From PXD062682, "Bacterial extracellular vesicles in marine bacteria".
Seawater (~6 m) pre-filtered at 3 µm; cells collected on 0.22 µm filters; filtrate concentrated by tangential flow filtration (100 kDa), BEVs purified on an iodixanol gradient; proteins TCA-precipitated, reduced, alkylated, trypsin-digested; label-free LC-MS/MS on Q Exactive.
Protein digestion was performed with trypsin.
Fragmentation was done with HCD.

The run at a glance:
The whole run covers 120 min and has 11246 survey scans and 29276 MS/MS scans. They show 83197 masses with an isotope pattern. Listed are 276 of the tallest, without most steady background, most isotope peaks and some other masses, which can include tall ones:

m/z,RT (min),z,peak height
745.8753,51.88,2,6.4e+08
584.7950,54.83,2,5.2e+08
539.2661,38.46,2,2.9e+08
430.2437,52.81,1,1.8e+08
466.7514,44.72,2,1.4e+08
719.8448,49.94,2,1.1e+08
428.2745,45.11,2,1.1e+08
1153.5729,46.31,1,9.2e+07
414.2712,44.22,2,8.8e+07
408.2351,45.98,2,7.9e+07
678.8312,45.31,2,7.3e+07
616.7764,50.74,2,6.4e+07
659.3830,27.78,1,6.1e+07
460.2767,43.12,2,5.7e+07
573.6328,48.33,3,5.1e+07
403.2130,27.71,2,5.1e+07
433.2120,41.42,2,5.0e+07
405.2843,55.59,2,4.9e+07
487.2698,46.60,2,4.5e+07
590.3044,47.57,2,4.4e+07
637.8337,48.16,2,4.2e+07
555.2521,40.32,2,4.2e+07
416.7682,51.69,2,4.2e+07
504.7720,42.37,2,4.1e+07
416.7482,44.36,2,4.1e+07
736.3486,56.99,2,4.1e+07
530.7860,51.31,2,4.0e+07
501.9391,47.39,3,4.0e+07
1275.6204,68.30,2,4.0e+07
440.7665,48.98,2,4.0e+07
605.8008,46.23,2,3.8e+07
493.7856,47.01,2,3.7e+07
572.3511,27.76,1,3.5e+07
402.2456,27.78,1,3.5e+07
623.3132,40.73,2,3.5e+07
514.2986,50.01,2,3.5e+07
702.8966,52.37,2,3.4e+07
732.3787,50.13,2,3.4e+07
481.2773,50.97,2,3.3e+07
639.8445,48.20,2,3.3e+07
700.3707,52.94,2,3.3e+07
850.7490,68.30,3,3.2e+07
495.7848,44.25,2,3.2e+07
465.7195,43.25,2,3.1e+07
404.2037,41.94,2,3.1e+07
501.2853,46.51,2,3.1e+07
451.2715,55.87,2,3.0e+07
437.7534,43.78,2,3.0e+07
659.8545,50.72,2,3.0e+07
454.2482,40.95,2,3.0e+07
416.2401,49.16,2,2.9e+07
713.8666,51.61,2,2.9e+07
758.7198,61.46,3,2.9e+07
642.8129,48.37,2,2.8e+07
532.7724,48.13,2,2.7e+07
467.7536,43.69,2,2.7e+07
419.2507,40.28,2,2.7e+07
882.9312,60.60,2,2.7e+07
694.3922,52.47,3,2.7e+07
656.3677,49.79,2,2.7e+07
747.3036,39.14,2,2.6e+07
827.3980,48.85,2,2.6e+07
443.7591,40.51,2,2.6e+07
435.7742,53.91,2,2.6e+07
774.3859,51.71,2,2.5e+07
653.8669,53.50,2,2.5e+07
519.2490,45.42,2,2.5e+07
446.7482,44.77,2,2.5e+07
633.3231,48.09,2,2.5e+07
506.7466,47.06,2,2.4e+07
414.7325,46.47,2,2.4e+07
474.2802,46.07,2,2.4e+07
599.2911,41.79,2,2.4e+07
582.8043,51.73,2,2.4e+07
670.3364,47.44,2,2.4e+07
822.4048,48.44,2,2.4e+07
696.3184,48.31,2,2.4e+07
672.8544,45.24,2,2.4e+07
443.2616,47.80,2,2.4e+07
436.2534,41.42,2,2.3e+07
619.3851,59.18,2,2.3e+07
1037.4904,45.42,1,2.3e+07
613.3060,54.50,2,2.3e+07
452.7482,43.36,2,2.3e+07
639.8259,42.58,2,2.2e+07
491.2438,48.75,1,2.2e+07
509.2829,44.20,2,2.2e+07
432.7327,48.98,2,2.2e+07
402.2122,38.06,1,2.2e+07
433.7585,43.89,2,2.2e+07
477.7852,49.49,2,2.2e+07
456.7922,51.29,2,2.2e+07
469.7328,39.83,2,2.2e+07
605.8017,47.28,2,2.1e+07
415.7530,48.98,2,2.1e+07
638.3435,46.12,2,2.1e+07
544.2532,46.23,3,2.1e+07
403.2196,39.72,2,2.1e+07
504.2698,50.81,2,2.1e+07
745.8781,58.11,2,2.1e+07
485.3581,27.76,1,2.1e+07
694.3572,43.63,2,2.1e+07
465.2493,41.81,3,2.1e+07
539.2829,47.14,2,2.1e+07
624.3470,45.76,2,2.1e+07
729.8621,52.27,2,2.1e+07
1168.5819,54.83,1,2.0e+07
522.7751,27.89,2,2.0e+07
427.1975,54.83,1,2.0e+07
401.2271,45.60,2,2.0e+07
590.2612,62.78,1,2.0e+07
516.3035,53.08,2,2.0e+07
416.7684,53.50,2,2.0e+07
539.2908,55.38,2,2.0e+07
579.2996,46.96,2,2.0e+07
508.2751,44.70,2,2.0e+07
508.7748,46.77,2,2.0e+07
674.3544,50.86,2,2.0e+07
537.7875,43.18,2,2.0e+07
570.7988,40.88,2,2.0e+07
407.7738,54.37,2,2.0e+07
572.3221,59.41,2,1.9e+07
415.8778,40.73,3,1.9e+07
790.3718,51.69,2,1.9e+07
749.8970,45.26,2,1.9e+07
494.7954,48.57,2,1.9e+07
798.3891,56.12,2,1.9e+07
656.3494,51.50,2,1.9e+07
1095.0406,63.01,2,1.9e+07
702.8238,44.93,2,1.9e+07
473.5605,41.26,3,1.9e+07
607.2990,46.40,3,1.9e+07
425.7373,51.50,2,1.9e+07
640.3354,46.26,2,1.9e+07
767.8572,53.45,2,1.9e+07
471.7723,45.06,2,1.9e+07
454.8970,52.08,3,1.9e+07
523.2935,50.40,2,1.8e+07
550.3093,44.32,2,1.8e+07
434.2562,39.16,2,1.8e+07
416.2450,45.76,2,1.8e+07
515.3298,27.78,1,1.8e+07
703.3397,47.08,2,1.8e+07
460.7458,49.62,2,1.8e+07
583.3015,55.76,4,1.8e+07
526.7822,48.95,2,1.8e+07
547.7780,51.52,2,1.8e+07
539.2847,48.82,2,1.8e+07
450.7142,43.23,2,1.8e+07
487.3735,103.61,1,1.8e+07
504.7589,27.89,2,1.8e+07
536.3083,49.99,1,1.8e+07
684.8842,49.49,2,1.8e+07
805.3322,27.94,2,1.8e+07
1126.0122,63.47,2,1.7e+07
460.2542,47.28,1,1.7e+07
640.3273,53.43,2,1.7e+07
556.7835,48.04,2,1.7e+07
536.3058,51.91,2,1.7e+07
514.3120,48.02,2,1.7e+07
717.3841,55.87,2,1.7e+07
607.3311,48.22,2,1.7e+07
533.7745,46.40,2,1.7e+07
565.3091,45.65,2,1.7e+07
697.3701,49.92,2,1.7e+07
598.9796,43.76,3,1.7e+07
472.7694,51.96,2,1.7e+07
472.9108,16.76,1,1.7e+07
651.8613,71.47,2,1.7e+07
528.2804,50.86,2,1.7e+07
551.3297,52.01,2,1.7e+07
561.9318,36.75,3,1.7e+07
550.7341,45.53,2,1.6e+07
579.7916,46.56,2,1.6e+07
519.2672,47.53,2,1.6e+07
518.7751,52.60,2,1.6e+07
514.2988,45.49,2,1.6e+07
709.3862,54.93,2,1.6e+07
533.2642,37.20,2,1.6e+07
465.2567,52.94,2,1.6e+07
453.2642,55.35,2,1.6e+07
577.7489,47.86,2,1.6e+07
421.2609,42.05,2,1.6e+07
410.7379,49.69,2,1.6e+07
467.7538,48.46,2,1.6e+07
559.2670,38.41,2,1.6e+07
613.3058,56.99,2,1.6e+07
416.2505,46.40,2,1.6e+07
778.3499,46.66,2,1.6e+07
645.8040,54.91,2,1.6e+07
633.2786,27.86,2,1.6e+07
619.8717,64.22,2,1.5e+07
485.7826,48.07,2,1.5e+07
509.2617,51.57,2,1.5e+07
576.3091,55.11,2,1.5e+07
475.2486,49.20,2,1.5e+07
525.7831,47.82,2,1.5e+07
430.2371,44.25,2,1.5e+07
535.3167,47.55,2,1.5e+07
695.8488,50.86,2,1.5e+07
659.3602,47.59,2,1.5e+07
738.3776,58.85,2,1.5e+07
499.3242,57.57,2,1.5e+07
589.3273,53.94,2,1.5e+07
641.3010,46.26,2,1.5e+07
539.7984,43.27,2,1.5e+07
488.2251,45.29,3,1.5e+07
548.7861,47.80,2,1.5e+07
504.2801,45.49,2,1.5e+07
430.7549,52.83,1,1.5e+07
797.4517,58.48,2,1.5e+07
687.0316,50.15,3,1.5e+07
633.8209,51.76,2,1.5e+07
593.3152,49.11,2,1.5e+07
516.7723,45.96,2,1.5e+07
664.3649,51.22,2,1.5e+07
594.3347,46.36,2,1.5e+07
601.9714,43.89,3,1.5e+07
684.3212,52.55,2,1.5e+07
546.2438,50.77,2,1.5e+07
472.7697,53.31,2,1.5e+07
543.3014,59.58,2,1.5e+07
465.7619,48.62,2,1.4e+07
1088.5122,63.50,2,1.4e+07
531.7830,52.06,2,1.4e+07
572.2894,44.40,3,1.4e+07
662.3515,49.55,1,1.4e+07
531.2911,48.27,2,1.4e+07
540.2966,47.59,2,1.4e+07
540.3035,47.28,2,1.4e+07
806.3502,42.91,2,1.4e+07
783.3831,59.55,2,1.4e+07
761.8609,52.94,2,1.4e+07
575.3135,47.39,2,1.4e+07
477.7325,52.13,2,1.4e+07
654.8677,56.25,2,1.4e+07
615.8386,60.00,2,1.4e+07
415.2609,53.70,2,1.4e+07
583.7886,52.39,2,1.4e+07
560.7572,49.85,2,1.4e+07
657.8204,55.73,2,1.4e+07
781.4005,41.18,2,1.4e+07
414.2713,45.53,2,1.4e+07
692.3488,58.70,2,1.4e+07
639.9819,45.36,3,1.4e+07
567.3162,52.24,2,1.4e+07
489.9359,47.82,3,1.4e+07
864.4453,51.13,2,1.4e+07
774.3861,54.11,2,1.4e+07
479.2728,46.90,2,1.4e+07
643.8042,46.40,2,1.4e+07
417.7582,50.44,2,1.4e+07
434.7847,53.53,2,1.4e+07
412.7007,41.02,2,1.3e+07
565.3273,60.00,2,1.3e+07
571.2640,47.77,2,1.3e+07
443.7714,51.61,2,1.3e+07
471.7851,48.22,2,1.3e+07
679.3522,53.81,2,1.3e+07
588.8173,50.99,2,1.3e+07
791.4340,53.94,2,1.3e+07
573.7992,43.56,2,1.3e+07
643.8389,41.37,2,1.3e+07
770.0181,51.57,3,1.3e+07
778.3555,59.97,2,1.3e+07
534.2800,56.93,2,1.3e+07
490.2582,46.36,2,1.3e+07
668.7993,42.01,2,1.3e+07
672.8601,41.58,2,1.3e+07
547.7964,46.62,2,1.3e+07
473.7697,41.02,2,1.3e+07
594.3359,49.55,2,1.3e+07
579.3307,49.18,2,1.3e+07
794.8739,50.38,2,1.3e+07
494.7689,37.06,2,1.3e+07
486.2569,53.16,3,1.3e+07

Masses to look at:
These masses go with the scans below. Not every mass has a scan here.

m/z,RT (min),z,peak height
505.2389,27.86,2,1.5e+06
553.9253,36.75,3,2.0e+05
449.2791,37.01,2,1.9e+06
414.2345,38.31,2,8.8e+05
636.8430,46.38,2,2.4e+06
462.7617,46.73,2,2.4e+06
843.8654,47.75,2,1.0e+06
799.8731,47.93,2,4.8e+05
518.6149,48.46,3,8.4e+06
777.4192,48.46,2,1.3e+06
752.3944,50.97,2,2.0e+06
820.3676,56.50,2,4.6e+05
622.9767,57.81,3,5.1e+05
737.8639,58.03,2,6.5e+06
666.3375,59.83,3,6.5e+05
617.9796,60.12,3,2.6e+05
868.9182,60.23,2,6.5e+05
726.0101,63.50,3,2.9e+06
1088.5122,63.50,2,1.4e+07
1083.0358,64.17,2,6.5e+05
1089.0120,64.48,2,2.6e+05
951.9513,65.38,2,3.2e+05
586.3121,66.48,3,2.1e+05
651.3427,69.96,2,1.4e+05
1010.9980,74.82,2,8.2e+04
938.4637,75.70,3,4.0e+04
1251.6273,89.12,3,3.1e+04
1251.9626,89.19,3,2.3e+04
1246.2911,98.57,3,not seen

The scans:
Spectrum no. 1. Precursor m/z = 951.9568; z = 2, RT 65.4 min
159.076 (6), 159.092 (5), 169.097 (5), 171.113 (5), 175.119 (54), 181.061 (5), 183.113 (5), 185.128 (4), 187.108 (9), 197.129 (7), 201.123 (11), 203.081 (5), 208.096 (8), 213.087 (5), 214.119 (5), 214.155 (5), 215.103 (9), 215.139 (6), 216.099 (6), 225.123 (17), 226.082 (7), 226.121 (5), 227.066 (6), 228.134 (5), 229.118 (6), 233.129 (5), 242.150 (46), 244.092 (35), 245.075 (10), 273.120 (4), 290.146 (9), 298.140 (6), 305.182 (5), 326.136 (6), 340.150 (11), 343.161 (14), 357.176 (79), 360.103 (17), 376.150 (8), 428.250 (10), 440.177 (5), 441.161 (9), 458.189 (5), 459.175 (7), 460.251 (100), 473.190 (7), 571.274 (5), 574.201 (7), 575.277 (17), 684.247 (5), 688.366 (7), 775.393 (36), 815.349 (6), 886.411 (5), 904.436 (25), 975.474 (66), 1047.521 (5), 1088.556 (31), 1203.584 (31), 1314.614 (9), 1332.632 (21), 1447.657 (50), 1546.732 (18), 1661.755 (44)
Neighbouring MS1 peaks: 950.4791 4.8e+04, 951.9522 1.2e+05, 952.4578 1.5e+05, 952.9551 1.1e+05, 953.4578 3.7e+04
Match: IQDVDEDIAESIDGLDR
Conf.: 90%
Fragment assignments:
- int GL, 171.113
- y1, 175.119
- int SI-H2O, 183.113
- int IA, 185.128
- int DV-CO, 187.108
- int SI, 201.123
- a2, 214.155
- int DV, 215.103
- int QD-CO, 216.099
- b2-NH3, 225.123
- int DE-H2O, 227.066
- int DI, 229.118
- b2, 242.150
- int QD, 244.092
- int DE, 245.075
- y2-NH3, 273.120
- y2, 290.146
- b3-NH3, 340.150
- int QDV, 343.161
- b3, 357.176
- int DED, 360.103
- int QDVD, 458.189
- int DVDE, 459.175
- y4, 460.251
- int DEDI, 473.190
- b5, 571.274
- y5, 575.277
- y6, 688.366
- y7, 775.393
- b7, 815.349
- y8, 904.436
- y9, 975.474
- y10, 1088.556
- y11, 1203.584
- y12-H2O, 1314.614
- y12, 1332.632
- y13, 1447.657
- y14, 1546.732
- y15, 1661.755

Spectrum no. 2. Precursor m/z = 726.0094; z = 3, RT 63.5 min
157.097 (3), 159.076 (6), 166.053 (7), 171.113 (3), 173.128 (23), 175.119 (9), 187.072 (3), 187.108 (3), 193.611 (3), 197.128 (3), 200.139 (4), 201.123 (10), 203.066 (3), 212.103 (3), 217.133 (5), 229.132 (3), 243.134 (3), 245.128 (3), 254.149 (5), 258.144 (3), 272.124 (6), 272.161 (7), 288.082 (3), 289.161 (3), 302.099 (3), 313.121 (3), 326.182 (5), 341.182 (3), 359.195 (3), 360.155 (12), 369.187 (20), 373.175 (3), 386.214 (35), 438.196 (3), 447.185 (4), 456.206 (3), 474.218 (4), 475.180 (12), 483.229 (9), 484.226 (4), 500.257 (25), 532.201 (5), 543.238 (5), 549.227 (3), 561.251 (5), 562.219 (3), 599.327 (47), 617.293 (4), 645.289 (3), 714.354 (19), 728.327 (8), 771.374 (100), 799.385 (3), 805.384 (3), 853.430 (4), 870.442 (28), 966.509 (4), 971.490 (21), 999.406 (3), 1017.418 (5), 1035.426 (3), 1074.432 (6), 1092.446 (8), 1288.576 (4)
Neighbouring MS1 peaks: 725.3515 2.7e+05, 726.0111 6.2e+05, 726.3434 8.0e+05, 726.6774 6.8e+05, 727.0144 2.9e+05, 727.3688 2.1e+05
Match: TGISDSPFDDGLTVGDVNPGGR
Conf.: 99%
Fragment assignments:
- int VG, 157.097
- b2, 159.076
- int GI, 171.113
- int IS-CO, 173.128
- y1, 175.119
- y4 2+, 193.611
- int IS, 201.123
- int SD, 203.066
- int NP, 212.103
- int PF-CO, 217.133
- int PF, 245.128
- b3-H2O, 254.149
- int GIS, 258.144
- int VGD, 272.124
- b3, 272.161
- int DDG, 288.082
- y3, 289.161
- b4-H2O, 341.182
- b4, 359.195
- int PFD, 360.155
- y4-NH3, 369.187
- int GISD, 373.175
- y4, 386.214
- int DSPF, 447.185
- b5-H2O, 456.206
- b5, 474.218
- int PFDD, 475.180
- y5-NH3, 483.229
- y5, 500.257
- int PFDDG, 532.201
- b6-H2O, 543.238
- b6, 561.251
- y6, 599.327
- int PFDDGL, 645.289
- y7, 714.354
- y8, 771.374
- y16-H2O 2+, 799.385
- y9, 870.442
- y10, 971.490
- b10-H2O, 1017.418
- b10, 1035.426
- b11-H2O, 1074.432
- b11, 1092.446
- b13-H2O, 1288.576

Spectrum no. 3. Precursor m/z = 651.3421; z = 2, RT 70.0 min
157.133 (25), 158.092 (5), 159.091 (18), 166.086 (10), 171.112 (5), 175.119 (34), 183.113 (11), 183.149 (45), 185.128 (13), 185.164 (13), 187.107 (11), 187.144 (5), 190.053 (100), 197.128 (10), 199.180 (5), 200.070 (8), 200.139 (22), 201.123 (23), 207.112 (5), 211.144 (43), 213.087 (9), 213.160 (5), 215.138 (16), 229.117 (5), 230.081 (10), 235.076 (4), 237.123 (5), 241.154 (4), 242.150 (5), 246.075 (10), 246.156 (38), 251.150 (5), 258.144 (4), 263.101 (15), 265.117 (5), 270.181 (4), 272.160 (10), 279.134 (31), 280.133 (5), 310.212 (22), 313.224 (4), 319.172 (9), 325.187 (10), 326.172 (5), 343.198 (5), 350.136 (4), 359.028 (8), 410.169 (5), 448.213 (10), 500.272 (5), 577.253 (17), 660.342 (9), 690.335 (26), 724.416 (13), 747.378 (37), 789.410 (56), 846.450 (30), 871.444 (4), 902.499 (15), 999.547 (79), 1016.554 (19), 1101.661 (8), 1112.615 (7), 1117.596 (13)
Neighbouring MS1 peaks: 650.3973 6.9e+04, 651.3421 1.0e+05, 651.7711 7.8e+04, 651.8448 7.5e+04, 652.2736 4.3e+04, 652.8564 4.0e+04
Match: [+42.0106]-M[+15.9949]IPIVIEESGR
Conf.: 99%
Fragment assignments:
- y1-NH3, 158.092
- y1, 175.119
- b1, 190.053
- int PIV, 310.212
- y3, 319.172
- y4, 448.213
- y9 2+, 500.272
- y5, 577.253
- y6, 690.335
- y7, 789.410
- y8, 902.499
- y9, 999.547
- y10, 1112.615

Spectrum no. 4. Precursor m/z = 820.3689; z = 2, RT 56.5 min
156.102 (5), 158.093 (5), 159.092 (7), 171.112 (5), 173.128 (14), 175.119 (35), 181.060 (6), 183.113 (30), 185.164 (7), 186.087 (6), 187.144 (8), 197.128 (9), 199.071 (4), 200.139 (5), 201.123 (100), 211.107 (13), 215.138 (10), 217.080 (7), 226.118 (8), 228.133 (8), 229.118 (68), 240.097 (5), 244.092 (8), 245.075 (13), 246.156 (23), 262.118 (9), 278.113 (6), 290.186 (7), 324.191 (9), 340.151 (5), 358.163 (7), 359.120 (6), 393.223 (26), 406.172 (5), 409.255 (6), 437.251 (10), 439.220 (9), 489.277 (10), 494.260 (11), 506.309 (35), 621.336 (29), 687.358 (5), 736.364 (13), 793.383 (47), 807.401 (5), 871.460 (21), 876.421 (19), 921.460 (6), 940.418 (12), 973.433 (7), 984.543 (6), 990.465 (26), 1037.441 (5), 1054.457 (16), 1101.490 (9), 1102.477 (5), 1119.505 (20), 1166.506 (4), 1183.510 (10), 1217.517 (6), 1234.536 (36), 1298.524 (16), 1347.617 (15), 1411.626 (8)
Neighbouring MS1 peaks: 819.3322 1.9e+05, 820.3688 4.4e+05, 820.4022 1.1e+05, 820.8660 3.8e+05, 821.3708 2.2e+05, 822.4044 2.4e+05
Match: EVLDENM[+15.9949]GDDLFAR
Conf.: 99%
Fragment assignments:
- y1-NH3, 158.093
- y1, 175.119
- a2, 201.123
- b2-H2O, 211.107
- int DE-CO, 217.080
- b2, 229.118
- int EN, 244.092
- int DE, 245.075
- y2, 246.156
- b3-H2O, 324.191
- int LDE-H2O, 340.151
- int LDE, 358.163
- int DEN, 359.120
- y3, 393.223
- b4-H2O, 439.220
- y4-NH3, 489.277
- y4, 506.309
- y5, 621.336
- y6, 736.364
- y7, 793.383
- y8-CH4SO, 876.421
- y8, 940.418
- y9-CH4SO, 990.465
- y9-NH3, 1037.441
- y9, 1054.457
- y10-CH4SO, 1119.505
- y10, 1183.510
- y11-CH4SO, 1234.536
- y11, 1298.524
- y12-CH4SO, 1347.617
- y12, 1411.626

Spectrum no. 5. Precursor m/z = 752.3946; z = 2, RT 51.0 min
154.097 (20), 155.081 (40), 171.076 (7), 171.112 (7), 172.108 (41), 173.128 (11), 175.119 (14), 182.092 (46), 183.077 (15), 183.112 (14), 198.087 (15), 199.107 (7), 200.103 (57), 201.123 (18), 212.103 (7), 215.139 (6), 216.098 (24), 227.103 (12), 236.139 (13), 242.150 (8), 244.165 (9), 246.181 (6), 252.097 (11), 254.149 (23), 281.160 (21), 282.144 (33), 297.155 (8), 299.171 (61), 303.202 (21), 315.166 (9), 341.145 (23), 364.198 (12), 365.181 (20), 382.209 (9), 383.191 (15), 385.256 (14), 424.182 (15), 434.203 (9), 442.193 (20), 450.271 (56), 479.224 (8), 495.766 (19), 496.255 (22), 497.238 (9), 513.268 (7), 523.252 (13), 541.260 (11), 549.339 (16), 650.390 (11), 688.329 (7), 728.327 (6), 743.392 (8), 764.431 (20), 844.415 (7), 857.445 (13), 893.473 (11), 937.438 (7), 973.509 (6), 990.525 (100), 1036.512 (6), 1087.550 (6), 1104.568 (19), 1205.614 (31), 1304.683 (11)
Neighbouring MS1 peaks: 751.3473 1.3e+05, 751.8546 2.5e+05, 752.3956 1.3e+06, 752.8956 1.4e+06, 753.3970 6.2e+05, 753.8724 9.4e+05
Match: QAVTNPENTVFGVK
Conf.: 99%
Fragment assignments:
- int AV, 171.112
- a2, 172.108
- int VT-CO, 173.128
- b2-H2O, 182.092
- b2-NH3, 183.077
- int VT-H2O, 183.112
- int TN-H2O, 198.087
- int PE-CO, 199.107
- b2, 200.103
- int VT, 201.123
- int NP, 212.103
- int TN, 216.098
- int PE, 227.103
- y2, 246.181
- b3-H2O, 281.160
- b3-NH3, 282.144
- int VTN-H2O, 297.155
- b3, 299.171
- y3, 303.202
- int VTN, 315.166
- int NPE, 341.145
- b4-H2O, 382.209
- b4-NH3, 383.191
- int TNPE, 442.193
- y4, 450.271
- y9 2+, 495.766
- b5-H2O, 496.255
- b5-NH3, 497.238
- int PENTV, 541.260
- y5, 549.339
- y6, 650.390
- int PENTVF, 688.329
- p-H2O 2+, 743.392
- y7, 764.431
- y8, 893.473
- b9-H2O, 937.438
- y9, 990.525
- b10-H2O, 1036.512
- y10-NH3, 1087.550
- y10, 1104.568
- y11, 1205.614
- y12, 1304.683

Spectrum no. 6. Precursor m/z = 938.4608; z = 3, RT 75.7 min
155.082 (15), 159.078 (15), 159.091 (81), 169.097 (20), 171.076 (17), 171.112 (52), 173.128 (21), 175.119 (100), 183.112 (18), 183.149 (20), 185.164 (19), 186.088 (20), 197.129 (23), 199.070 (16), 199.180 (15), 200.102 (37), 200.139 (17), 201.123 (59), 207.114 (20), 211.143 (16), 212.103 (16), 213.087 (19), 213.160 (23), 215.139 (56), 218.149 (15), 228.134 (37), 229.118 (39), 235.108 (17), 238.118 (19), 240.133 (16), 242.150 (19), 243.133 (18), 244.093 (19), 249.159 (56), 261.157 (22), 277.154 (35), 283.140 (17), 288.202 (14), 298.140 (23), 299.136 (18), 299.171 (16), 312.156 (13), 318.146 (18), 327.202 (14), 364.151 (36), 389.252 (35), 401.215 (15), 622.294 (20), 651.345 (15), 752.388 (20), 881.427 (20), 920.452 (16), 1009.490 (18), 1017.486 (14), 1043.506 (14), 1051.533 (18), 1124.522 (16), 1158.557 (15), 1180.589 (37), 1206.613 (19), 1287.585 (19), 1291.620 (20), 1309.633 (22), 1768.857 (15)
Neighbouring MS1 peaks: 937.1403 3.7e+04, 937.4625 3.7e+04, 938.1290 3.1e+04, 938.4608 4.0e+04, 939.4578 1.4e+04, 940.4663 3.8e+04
Match: LYFGLADQHPM[+15.9949]TLEEIGETFDLTR as its M+1 isotope
Conf.: 85%
Fragment assignments:
- y1, 175.119
- int GLA, 242.150
- a2, 249.159
- b2, 277.154
- int TFD, 364.151
- y3, 389.252
- y5, 651.345
- y6, 752.388
- y7, 881.427
- y8-H2O, 920.452
- y9, 1051.533
- y10, 1180.589
- y11-H2O, 1291.620
- y11, 1309.633

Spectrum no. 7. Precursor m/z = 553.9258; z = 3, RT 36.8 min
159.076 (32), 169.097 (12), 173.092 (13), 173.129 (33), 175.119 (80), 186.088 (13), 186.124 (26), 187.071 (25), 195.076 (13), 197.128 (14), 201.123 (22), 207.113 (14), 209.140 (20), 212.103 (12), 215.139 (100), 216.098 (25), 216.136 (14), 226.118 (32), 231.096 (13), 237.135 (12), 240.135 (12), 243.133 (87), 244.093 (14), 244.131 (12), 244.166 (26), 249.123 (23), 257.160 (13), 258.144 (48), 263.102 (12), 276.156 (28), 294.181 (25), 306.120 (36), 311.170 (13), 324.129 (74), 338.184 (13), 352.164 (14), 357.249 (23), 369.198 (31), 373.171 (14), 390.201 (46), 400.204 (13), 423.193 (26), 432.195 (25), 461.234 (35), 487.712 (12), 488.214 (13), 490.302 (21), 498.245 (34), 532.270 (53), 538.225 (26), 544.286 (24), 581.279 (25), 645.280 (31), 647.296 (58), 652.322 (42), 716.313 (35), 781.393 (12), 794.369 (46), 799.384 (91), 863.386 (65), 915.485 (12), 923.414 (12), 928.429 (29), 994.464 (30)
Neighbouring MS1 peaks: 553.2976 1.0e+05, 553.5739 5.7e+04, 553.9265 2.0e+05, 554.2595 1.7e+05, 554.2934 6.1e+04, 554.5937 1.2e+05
Match: GEHVDKAEFDAANEK
Conf.: 99%
Fragment assignments:
- a2, 159.076
- b2, 187.071
- b4 2+, 212.103
- y2-H2O, 258.144
- y2, 276.156
- b3-H2O, 306.120
- b3, 324.129
- int HVD, 352.164
- y3-NH3, 373.171
- y3, 390.201
- b4, 423.193
- y4, 461.234
- y5, 532.270
- b5, 538.225
- y6, 647.296
- y7, 794.369
- y8, 923.414
- y9, 994.464

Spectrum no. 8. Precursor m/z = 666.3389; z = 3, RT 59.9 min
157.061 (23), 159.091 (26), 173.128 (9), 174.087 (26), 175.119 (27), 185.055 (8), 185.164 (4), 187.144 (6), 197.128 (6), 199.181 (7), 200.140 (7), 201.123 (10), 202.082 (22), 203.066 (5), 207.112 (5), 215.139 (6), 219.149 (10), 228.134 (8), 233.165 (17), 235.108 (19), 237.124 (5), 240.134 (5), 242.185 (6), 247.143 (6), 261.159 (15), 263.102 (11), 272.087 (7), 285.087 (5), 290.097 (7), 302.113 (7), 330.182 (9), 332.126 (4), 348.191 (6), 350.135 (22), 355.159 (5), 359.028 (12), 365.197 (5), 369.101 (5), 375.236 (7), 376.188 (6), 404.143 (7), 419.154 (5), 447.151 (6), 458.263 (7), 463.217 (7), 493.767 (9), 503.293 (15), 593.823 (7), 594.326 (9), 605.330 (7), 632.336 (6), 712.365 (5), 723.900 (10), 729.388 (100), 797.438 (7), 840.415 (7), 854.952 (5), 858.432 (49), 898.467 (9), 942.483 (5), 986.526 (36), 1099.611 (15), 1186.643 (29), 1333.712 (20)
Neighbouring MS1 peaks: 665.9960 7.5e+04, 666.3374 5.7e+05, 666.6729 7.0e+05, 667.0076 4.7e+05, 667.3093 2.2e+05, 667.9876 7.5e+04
Match: NSSDFLFSLKEPEQSIR
Conf.: 99%
Fragment assignments:
- int SL-CO, 173.128
- a2, 174.087
- y1, 175.119
- b2-NH3, 185.055
- int SL, 201.123
- b2, 202.082
- int SD, 203.066
- int FS-CO, 207.112
- int FL-CO, 233.165
- int FS, 235.108
- int LK, 242.185
- int FL, 261.159
- int DF, 263.102
- b3-NH3, 272.087
- int SSD, 290.097
- int LFS-H2O, 330.182
- int SDF-H2O, 332.126
- int LFS, 348.191
- int SDF, 350.135
- int PEQ, 355.159
- y6 2+, 365.197
- y3, 375.236
- int DFL, 376.188
- b4, 404.143
- int SLKE, 458.263
- int SDFL, 463.217
- y8 2+, 493.767
- y4, 503.293
- y10 2+, 593.823
- y10 2+ M+1, 594.326
- y5, 632.336
- y6-NH3, 712.365
- y12 2+, 723.900
- y6, 729.388
- y13 2+, 797.438
- y7-H2O, 840.415
- y14 2+, 854.952
- y7, 858.432
- y15 2+, 898.467
- y8, 986.526
- y9, 1099.611
- y10, 1186.643
- y11, 1333.712

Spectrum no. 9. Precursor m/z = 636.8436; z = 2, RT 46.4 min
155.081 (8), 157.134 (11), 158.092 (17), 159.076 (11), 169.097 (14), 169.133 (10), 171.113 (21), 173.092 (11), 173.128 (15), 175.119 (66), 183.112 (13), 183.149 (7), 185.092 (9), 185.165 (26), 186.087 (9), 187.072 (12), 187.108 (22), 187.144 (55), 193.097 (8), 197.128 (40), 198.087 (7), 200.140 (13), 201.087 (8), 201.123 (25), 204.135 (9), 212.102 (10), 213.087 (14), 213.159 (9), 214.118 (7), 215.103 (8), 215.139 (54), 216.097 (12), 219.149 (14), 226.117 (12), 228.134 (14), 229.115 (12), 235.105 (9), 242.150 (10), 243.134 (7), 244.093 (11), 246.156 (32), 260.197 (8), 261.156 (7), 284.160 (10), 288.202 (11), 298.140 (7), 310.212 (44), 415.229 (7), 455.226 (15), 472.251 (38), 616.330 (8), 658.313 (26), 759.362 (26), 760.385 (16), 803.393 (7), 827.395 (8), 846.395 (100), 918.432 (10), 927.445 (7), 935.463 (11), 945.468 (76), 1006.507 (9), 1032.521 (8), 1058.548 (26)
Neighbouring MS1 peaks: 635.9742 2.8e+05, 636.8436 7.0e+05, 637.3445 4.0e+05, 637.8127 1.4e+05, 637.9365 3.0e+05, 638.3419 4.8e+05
Match: LTIVSTGEPEAR
Conf.: 99%
Fragment assignments:
- y1-NH3, 158.092
- int TG, 159.076
- int VS-H2O, 169.097
- int EA-CO, 173.092
- y1, 175.119
- int IV-CO, 185.165
- int GE, 187.072
- int VS, 187.108
- a2, 187.144
- b2-H2O, 197.128
- int EA, 201.087
- int IV, 213.159
- b2, 215.139
- y2, 246.156
- int PEA, 298.140
- b3-H2O, 310.212
- y4-NH3, 455.226
- y4, 472.251
- y6, 658.313
- y7, 759.362
- y8, 846.395
- y9-H2O, 927.445
- y9, 945.468
- y10, 1058.548

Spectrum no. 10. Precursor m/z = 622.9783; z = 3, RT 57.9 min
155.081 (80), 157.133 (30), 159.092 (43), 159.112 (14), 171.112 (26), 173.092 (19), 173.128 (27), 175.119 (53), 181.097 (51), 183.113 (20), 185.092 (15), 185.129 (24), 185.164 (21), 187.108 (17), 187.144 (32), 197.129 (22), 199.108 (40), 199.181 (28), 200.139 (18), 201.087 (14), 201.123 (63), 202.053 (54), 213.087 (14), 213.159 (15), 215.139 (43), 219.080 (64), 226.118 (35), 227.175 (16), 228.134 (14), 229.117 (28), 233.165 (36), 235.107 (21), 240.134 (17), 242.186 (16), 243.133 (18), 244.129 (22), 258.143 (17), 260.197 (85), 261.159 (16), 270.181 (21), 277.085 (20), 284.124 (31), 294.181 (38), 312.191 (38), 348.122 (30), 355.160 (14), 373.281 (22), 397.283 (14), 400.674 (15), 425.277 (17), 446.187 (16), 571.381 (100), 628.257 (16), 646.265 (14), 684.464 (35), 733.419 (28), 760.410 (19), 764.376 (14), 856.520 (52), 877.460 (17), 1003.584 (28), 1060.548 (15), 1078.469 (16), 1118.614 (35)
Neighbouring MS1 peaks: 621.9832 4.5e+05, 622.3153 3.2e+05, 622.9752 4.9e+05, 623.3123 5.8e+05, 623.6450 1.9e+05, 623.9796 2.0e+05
Match: AM[+15.9949]EASDKDFGDLPLTLK
Conf.: 98%
Fragment assignments:
- b2-CH4SO, 155.081
- b2, 219.080
- y2-H2O, 242.186
- y2, 260.197
- b3-CH4SO, 284.124
- int PLT-H2O, 294.181
- int PLT, 312.191
- b3, 348.122
- b4-CH4SO, 355.160
- int LPLT, 425.277
- int SDKD, 446.187
- y5, 571.381
- y6, 684.464
- y14 2+, 760.410
- y8, 856.520
- y9, 1003.584
- y10, 1118.614

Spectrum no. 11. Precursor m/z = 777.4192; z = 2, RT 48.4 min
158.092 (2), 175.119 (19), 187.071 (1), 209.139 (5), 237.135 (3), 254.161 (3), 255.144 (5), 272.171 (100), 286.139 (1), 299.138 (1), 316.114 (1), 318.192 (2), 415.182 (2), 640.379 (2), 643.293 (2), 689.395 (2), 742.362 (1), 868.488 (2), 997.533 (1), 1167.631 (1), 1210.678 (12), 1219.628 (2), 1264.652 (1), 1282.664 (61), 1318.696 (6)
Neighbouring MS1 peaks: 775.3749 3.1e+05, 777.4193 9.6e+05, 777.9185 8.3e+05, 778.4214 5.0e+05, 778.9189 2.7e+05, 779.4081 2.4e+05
Match: VGEEVEVVGIRDPR
Conf.: 99%
Fragment assignments:
- y1-NH3, 158.092
- y1, 175.119
- int GE, 187.071
- y2-H2O, 254.161
- y2-NH3, 255.144
- y2, 272.171
- b3, 286.139
- int GEE, 316.114
- b4, 415.182
- b6, 643.293
- b7, 742.362
- b11, 1167.631
- b12-H2O, 1264.652
- b12, 1282.664

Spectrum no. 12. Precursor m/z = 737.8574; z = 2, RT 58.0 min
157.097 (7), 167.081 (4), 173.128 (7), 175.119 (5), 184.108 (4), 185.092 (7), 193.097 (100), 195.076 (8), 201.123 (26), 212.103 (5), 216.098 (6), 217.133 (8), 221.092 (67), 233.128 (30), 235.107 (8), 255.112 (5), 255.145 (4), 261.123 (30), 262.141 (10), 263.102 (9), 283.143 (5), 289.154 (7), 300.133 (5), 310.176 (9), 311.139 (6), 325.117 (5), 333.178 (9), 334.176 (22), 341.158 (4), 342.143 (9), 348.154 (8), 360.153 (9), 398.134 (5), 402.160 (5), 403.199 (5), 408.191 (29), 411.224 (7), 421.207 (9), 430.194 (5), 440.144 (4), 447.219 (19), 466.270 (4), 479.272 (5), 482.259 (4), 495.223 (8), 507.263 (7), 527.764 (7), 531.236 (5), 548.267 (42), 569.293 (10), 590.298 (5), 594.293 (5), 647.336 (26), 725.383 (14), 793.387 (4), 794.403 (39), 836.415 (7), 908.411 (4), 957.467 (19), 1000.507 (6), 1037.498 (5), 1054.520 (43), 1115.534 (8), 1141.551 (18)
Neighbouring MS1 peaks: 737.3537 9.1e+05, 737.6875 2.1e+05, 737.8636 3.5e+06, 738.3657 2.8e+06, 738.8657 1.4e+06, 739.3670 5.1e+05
Match: GYISPYFVTNADK
Conf.: 90%
Fragment assignments:
- int SP-CO, 157.097
- int SP-H2O, 167.081
- int IS-CO, 173.128
- int SP, 185.092
- a2, 193.097
- int IS, 201.123
- int TN, 216.098
- b2, 221.092
- int PY-CO, 233.128
- int PY, 261.123
- y2, 262.141
- int YF-CO, 283.143
- int YF, 311.139
- y3, 333.178
- b3, 334.176
- int SPY, 348.154
- int TNAD, 402.160
- b4-H2O, 403.199
- int PYF, 408.191
- b4, 421.207
- y4-NH3, 430.194
- y4, 447.219
- int SPYF, 495.223
- int PYFV, 507.263
- y9 2+, 527.764
- y5-NH3, 531.236
- y5, 548.267
- y6, 647.336
- y7, 794.403
- y8, 957.467
- y9-NH3, 1037.498
- y9, 1054.520
- y10, 1141.551

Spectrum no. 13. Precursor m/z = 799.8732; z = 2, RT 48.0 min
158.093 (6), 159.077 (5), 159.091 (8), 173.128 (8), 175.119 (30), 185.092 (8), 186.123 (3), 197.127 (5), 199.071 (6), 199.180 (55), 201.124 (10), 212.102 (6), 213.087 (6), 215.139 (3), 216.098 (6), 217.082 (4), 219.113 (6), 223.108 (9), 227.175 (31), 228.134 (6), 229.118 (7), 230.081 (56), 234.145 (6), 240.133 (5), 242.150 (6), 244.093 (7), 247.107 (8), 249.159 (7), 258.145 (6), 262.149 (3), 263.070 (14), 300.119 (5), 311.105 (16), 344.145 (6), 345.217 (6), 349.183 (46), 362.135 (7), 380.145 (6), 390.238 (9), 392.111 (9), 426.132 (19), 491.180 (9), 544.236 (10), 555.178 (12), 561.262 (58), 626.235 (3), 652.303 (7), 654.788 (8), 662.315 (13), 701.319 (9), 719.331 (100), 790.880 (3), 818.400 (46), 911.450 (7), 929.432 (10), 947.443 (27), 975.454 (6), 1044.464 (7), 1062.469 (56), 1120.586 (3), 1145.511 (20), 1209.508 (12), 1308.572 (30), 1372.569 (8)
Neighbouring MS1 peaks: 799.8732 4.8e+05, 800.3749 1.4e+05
Match: LIYM[+15.9949]DEVGTPDSSR
Conf.: 99%
Fragment assignments:
- y1-NH3, 158.093
- int GT, 159.077
- y1, 175.119
- int PD-CO, 185.092
- a2, 199.180
- int EV-CO, 201.124
- int PD, 213.087
- b2, 227.175
- int EV, 229.118
- int VGT-H2O, 240.133
- int VGT, 258.145
- y2, 262.149
- int M[+15.9949]D, 263.070
- int PDS, 300.119
- int YM[+15.9949], 311.105
- int DEV, 344.145
- y3, 349.183
- b3, 390.238
- int M[+15.9949]DE, 392.111
- int YM[+15.9949]D, 426.132
- int M[+15.9949]DEV, 491.180
- y5-NH3, 544.236
- int YM[+15.9949]DE, 555.178
- y5, 561.262
- b5, 652.303
- y6, 662.315
- y7-H2O, 701.319
- y7, 719.331
- y8, 818.400
- y9-H2O, 929.432
- y9, 947.443
- y10-H2O, 1044.464
- y10, 1062.469
- y11-CH4SO, 1145.511
- y11, 1209.508
- y12-CH4SO, 1308.572
- y12, 1372.569

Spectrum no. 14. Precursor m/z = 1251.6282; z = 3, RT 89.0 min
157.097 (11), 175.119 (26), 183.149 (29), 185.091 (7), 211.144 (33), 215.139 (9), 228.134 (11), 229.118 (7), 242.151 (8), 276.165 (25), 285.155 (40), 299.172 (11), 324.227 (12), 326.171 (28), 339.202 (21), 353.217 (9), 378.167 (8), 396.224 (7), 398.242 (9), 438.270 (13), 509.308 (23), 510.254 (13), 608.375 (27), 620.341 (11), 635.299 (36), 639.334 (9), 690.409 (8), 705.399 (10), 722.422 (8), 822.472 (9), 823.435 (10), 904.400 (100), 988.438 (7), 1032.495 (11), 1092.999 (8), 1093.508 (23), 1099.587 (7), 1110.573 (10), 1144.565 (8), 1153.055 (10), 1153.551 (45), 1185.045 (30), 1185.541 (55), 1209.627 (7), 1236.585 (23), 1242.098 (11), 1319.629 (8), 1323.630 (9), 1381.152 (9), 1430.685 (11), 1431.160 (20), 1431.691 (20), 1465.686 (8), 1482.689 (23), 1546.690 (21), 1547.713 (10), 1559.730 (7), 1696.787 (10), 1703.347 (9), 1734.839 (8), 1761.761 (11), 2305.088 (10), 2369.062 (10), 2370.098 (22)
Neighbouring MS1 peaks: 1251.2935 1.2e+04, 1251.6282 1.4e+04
Match: GVQPLLNAVVDYLPSPLDVVDYM[+15.9949]GFKPGDETETR as its M+2 isotope
Conf.: 90%
Fragment assignments:
- b2, 157.097
- y1, 175.119
- y2, 276.165
- b3, 285.155
- int LNA, 299.172
- int PLL, 324.227
- int PLD, 326.171
- int QPL, 339.202
- int VDY, 378.167
- int LNAV, 398.242
- int VQPL, 438.270
- int PLLNA, 509.308
- int PSPLD, 510.254
- b6, 608.375
- y5, 635.299
- int PLDVVD, 639.334
- b7-NH3, 705.399
- b7, 722.422
- y8, 904.400
- y9, 1032.495
- y19 2+, 1092.999
- y19 2+ M+1, 1093.508
- y21-CH4SO 2+, 1153.055
- y21-CH4SO 2+ M+1, 1153.551
- y21 2+, 1185.045
- y21 2+ M+1, 1185.541
- y11, 1236.585
- y13-CH4SO, 1482.689
- y13, 1546.690
- y15-CH4SO, 1696.787
- y21-CH4SO, 2305.088

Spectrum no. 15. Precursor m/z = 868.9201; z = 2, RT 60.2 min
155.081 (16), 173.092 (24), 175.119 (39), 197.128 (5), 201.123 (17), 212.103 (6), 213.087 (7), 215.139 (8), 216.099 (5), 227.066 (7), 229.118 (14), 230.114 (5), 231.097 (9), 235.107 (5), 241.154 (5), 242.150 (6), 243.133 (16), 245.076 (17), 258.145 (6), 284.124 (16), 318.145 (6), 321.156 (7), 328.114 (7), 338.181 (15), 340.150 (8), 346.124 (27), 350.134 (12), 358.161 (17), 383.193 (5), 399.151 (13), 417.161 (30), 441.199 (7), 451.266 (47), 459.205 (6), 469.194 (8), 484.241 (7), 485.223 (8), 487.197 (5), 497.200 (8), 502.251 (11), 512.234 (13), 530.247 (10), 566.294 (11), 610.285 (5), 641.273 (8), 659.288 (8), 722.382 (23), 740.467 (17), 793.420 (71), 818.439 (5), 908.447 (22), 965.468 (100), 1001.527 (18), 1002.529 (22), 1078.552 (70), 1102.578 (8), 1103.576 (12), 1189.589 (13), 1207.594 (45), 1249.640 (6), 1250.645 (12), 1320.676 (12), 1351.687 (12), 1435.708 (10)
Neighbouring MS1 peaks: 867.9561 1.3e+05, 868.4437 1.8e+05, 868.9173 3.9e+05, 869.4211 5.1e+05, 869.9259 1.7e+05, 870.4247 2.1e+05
Match: ATEDLELGDAGVDIYR
Conf.: 99%
Fragment assignments:
- b2-H2O, 155.081
- b2, 173.092
- y1, 175.119
- int DL-CO, 201.123
- int TE-H2O, 213.087
- int LE-CO, 215.139
- int ED-H2O, 227.066
- int DL, 229.118
- int TE, 231.097
- int LE, 243.133
- int ED, 245.076
- b3-H2O, 284.124
- y2-NH3, 321.156
- int TED-H2O, 328.114
- y2, 338.181
- int EDL-H2O, 340.150
- int TED, 346.124
- int EDL, 358.161
- b4-H2O, 399.151
- b4, 417.161
- y3, 451.266
- int TEDL, 459.205
- a5, 502.251
- b5-H2O, 512.234
- b5, 530.247
- y4, 566.294
- b6-H2O, 641.273
- b6, 659.288
- y6, 722.382
- y7, 793.420
- y8, 908.447
- y9, 965.468
- y10, 1078.552
- y11-H2O, 1189.589
- y11, 1207.594
- y12, 1320.676
- y13, 1435.708

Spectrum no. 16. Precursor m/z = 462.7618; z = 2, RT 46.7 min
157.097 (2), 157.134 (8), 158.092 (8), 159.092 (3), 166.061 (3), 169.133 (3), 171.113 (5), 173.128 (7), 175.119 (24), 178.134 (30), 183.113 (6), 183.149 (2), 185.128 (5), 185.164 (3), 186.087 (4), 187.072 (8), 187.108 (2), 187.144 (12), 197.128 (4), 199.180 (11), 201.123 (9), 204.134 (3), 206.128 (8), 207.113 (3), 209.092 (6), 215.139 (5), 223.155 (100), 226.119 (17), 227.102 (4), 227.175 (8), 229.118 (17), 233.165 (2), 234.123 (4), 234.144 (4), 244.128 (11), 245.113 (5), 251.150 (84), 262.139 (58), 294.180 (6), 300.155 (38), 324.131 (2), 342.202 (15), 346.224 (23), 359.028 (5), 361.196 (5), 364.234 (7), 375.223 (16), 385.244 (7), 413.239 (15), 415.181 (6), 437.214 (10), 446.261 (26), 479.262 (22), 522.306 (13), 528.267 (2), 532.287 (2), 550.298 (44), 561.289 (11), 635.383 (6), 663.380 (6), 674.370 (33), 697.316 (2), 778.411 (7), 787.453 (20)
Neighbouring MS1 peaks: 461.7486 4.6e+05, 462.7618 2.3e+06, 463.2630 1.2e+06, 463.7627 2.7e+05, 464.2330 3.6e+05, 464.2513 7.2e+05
Match: HLLDALDK
Conf.: 99%
Fragment assignments:
- int AL-CO, 157.134
- int AL, 185.128
- int DA, 187.072
- int LL-CO, 199.180
- int LD-CO, 201.123
- a2, 223.155
- int LL, 227.175
- int LD, 229.118
- y2-H2O, 244.128
- y2-NH3, 245.113
- b2, 251.150
- y2, 262.139
- int LDA, 300.155
- int LLD, 342.202
- b3-H2O, 346.224
- b3, 364.234
- y3, 375.223
- int LLDA, 413.239
- int DALD, 415.181
- y4, 446.261
- b4, 479.262
- a5, 522.306
- b5-H2O, 532.287
- b5, 550.298
- y5, 561.289
- a6, 635.383
- b6, 663.380
- y6, 674.370
- b7, 778.411
- y7, 787.453

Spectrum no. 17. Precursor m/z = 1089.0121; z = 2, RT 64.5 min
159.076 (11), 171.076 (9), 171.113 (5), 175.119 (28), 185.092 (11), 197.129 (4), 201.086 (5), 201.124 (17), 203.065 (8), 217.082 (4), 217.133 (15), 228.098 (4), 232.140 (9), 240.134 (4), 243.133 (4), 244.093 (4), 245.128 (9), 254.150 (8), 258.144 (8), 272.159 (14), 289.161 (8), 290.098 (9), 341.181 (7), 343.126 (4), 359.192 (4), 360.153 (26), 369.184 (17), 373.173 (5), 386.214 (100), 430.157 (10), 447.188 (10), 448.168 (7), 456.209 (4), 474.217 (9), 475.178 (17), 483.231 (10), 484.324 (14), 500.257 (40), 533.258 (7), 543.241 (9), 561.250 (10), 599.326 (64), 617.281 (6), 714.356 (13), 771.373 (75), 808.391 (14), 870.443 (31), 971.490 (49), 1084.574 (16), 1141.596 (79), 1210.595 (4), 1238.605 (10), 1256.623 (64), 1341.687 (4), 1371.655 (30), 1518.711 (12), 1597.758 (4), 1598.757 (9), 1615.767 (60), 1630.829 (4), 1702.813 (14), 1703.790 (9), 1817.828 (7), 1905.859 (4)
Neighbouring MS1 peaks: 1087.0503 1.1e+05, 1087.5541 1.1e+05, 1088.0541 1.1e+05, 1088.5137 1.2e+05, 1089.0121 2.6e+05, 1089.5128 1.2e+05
Match: TGISDSPFDDGLTVGDVNPGGR as its M+1 isotope
Conf.: 99%
Fragment assignments:
- b2, 159.076
- int GI, 171.113
- y1, 175.119
- int SP, 185.092
- int IS, 201.124
- int SD, 203.065
- int PF-CO, 217.133
- y2, 232.140
- int GIS-H2O, 240.134
- int PF, 245.128
- b3-H2O, 254.150
- int GIS, 258.144
- b3, 272.159
- y3, 289.161
- int SDS, 290.098
- b4-H2O, 341.181
- b4, 359.192
- int PFD, 360.153
- y4-NH3, 369.184
- int GISD, 373.173
- y4, 386.214
- int DSPF, 447.188
- b5-H2O, 456.209
- b5, 474.217
- y5-NH3, 483.231
- y5, 500.257
- a6, 533.258
- b6-H2O, 543.241
- b6, 561.250
- y6, 599.326
- y7, 714.356
- y8, 771.373
- y16 2+, 808.391
- y9, 870.443
- y10, 971.490
- y11, 1084.574
- y12, 1141.596
- y13-H2O, 1238.605
- y13, 1256.623
- y14, 1371.655
- y15, 1518.711
- y16-H2O, 1597.758
- y16-NH3, 1598.757
- y16, 1615.767
- y17, 1702.813
- y18, 1817.828

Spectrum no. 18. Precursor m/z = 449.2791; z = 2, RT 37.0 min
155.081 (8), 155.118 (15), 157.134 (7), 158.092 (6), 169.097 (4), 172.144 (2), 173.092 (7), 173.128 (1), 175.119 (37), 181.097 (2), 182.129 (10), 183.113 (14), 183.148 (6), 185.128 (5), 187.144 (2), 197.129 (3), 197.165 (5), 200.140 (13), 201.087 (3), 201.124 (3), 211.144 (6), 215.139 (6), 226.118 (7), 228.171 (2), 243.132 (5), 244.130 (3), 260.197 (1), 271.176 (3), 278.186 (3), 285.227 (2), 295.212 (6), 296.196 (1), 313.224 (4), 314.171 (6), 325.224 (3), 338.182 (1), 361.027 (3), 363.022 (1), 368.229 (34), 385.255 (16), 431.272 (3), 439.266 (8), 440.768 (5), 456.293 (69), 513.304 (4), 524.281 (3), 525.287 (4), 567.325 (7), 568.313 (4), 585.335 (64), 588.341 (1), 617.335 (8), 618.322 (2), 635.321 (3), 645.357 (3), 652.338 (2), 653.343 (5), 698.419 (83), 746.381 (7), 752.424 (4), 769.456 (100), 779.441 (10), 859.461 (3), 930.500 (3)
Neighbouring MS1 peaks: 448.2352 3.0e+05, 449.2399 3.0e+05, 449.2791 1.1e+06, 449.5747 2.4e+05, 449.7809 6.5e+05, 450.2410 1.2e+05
Match: KALEAPIR
Conf.: 99%
Fragment assignments:
- int AL-CO, 157.134
- y1-NH3, 158.092
- int AP, 169.097
- a2, 172.144
- int EA-CO, 173.092
- y1, 175.119
- b2-H2O, 182.129
- b2-NH3, 183.113
- int PI-CO, 183.148
- int AL, 185.128
- b2, 200.140
- int EA, 201.087
- int PI, 211.144
- int LE-CO, 215.139
- int LE, 243.132
- y2-NH3, 271.176
- a3, 285.227
- b3-H2O, 295.212
- b3-NH3, 296.196
- b3, 313.224
- int ALE, 314.171
- y3-NH3, 368.229
- y3, 385.255
- y4-NH3, 439.266
- p-NH3 2+, 440.768
- y4, 456.293
- b5, 513.304
- y5-H2O, 567.325
- y5-NH3, 568.313
- y5, 585.335
- y6, 698.419
- y7-NH3, 752.424
- y7, 769.456

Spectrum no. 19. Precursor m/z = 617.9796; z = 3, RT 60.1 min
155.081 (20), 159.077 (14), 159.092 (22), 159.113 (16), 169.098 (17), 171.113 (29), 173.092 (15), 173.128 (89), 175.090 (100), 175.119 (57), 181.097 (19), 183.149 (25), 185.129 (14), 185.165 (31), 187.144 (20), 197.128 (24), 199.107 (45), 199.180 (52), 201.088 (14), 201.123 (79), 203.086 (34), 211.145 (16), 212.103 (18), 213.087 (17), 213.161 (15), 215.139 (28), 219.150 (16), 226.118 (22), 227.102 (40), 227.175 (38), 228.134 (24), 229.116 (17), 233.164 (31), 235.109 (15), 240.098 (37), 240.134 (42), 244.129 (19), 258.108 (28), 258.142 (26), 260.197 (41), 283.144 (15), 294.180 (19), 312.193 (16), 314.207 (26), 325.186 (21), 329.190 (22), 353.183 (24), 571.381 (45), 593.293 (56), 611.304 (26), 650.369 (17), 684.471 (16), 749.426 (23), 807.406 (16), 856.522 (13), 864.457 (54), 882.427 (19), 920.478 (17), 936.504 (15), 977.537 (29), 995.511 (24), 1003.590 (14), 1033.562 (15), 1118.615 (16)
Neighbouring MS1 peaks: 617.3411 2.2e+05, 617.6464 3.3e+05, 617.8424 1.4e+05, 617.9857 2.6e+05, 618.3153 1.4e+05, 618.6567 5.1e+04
Match: AMEASDKDFGDLPLTLK as its M+1 isotope
Conf.: 90%
Fragment assignments:
- a2, 175.090
- b2, 203.086
- y2, 260.197
- y5, 571.381
- y6, 684.471
- y8, 856.522
- y9, 1003.590
- y10, 1118.615

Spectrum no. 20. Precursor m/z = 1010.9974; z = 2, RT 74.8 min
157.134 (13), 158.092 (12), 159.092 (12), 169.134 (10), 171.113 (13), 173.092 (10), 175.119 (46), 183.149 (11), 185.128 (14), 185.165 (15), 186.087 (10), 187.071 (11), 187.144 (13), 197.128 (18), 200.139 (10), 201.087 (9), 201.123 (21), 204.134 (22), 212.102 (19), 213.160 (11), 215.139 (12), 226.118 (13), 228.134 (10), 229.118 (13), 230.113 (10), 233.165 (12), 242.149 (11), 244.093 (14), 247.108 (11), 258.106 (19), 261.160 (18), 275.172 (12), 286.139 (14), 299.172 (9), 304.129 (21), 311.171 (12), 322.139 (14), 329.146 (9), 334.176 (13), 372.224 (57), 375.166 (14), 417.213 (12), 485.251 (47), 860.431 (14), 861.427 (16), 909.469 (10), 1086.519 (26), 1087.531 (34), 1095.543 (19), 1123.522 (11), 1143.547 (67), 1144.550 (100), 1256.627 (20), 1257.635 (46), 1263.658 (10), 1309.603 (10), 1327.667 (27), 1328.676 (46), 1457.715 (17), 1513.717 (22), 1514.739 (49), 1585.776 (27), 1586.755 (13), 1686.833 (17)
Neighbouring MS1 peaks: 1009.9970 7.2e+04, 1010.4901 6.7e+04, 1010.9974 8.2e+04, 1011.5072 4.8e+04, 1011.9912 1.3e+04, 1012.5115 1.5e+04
Match: IGYTAGEAIGPELFDFYR as its M+2 isotope
Conf.: 99%
Fragment assignments:
- y1-NH3, 158.092
- b2, 171.113
- y1, 175.119
- int TAG-H2O, 212.102
- int TAG, 230.113
- int AIG, 242.149
- int AGE, 258.106
- int GYT-H2O, 304.129
- int GYT, 322.139
- int AGEA, 329.146
- b3, 334.176
- b4-H2O, 417.213
- y3, 485.251
- y6, 860.431
- y6 M+1, 861.427
- y8, 1086.519
- y8 M+1, 1087.531
- y9, 1143.547
- y9 M+1, 1144.550
- y10, 1256.627
- y10 M+1, 1257.635
- y11, 1327.667
- y11 M+1, 1328.676
- y13, 1513.717

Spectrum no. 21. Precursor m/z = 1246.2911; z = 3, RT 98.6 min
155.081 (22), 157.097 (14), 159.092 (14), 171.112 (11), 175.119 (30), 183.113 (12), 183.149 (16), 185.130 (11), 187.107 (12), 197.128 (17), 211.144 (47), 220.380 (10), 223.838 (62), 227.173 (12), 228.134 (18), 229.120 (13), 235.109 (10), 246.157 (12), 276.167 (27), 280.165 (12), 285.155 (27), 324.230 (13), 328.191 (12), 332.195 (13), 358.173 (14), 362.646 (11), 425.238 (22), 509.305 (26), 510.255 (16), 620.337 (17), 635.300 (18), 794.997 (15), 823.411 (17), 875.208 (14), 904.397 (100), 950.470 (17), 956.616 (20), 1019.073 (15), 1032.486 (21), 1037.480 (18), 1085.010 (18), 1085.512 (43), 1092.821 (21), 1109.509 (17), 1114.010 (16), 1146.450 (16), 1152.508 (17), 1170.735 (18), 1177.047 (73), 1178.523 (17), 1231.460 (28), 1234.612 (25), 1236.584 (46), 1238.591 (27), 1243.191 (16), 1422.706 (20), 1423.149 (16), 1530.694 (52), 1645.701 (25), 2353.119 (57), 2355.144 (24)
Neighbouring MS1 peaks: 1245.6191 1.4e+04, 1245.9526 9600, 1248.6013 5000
Match: GVQPLLN[+0.9840]AVVDYLPSPLDVVDYMGFKPGDETETR as its M+1 isotope
Conf.: 50%
Could also be: GVQPLLNAVVDYLPSPLDVVDYMGFKPGDETETR as its M+2 isotope (prob. 40%)
A deamidated peptide is hard to tell from a heavier isotope of the unmodified one.
Fragment assignments (first sequence):
- b2, 157.097
- y1, 175.119
- y2, 276.167
- b3, 285.155
- int PLL, 324.230
- int PLDV, 425.238
- int PSPLD, 510.255
- y5, 635.300
- y8, 904.397
- y9, 1032.486
- y19 2+, 1085.010
- y19 2+ M+1, 1085.512
- y21 2+, 1177.047
- y11, 1236.584
- y13, 1530.694
- y14, 1645.701
- y21, 2353.119

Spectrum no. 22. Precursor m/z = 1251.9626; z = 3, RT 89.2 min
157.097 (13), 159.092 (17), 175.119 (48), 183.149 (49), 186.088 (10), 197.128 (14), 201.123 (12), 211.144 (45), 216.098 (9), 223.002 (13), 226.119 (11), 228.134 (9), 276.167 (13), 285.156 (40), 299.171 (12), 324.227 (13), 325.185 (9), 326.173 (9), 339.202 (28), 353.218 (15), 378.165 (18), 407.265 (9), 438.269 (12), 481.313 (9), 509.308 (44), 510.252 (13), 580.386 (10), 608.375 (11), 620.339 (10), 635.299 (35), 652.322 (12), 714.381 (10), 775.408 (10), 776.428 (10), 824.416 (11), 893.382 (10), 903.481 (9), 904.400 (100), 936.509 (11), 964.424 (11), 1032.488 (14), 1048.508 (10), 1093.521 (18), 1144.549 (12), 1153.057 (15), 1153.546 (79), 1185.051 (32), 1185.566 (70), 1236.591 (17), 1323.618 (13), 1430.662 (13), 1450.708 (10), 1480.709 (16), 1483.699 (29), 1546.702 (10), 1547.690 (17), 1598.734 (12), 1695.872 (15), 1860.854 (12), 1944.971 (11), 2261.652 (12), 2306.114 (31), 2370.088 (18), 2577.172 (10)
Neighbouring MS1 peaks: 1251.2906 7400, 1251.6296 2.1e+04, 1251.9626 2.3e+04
Match: GVQPLLNAVVDYLPSPLDVVDYM[+15.9949]GFKPGDETETR as its M+3 isotope
Conf.: 85%
Fragment assignments:
- b2, 157.097
- y1, 175.119
- y2, 276.167
- b3, 285.156
- int LNA, 299.171
- int PLL, 324.227
- int VQP, 325.185
- int PLD, 326.173
- int QPL, 339.202
- int VDY, 378.165
- int VQPL, 438.269
- int PLLNA, 509.308
- int PSPLD, 510.252
- a6, 580.386
- b6, 608.375
- y5, 635.299
- b8-NH3, 776.428
- y8, 904.400
- y9, 1032.488
- y21-CH4SO 2+, 1153.057
- y21 2+, 1185.051
- y11, 1236.591

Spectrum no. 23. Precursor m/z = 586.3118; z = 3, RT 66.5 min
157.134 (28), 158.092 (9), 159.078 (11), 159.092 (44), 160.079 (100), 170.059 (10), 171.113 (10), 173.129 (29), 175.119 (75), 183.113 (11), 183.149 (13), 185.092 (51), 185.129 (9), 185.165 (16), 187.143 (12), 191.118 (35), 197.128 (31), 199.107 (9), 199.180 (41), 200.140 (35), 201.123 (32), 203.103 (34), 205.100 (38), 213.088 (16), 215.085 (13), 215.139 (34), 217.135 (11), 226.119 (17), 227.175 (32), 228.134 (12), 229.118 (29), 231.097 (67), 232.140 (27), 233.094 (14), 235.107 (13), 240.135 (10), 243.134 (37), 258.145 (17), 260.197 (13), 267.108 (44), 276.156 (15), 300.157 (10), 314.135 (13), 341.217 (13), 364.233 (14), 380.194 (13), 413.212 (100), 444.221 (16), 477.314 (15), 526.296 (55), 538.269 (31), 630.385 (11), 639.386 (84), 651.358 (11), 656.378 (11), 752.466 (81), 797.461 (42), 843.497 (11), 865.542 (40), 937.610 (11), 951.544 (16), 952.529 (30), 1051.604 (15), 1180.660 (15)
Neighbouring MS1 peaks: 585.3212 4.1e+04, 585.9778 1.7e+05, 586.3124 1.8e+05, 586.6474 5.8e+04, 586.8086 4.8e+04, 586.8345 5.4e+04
Match: MTTELEDAIILLHEK as its M+1 isotope
Conf.: 99%
Fragment assignments:
- a2, 205.100
- b2-H2O, 215.085
- b2, 233.094
- y2-H2O, 258.145
- y2, 276.156
- int DAI, 300.157
- int LLH, 364.233
- int LHE, 380.194
- y3, 413.212
- int ILLH, 477.314
- y4, 526.296
- y5, 639.386
- y6, 752.466
- y7, 865.542
- y9, 1051.604
- y10, 1180.660

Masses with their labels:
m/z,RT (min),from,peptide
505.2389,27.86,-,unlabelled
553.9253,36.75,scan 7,GEHVDKAEFDAANEK
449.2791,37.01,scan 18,KALEAPIR
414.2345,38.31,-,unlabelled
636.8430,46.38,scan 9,LTIVSTGEPEAR
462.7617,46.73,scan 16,HLLDALDK
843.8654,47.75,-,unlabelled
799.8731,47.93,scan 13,LIYM[+15.9949]DEVGTPDSSR
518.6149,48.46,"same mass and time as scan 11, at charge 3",VGEEVEVVGIRDPR
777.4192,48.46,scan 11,VGEEVEVVGIRDPR
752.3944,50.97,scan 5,QAVTNPENTVFGVK
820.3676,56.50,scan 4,EVLDENM[+15.9949]GDDLFAR
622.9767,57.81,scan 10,AM[+15.9949]EASDKDFGDLPLTLK
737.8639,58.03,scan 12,GYISPYFVTNADK
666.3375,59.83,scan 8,NSSDFLFSLKEPEQSIR
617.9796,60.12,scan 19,AMEASDKDFGDLPLTLK as its M+1 isotope
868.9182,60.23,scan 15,ATEDLELGDAGVDIYR
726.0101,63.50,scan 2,TGISDSPFDDGLTVGDVNPGGR
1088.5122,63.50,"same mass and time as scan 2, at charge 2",TGISDSPFDDGLTVGDVNPGGR
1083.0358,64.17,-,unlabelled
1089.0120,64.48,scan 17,TGISDSPFDDGLTVGDVNPGGR as its M+1 isotope
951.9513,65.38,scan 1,IQDVDEDIAESIDGLDR
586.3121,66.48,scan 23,MTTELEDAIILLHEK as its M+1 isotope
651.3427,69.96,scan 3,[+42.0106]-M[+15.9949]IPIVIEESGR
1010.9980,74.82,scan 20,IGYTAGEAIGPELFDFYR as its M+2 isotope
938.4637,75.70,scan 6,LYFGLADQHPM[+15.9949]TLEEIGETFDLTR as its M+1 isotope
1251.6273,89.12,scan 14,GVQPLLNAVVDYLPSPLDVVDYM[+15.9949]GFKPGDETETR as its M+2 isotope
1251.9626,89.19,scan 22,GVQPLLNAVVDYLPSPLDVVDYM[+15.9949]GFKPGDETETR as its M+3 isotope
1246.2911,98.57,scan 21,GVQPLLN[+0.9840]AVVDYLPSPLDVVDYMGFKPGDETETR as its M+1 isotope (uncertain)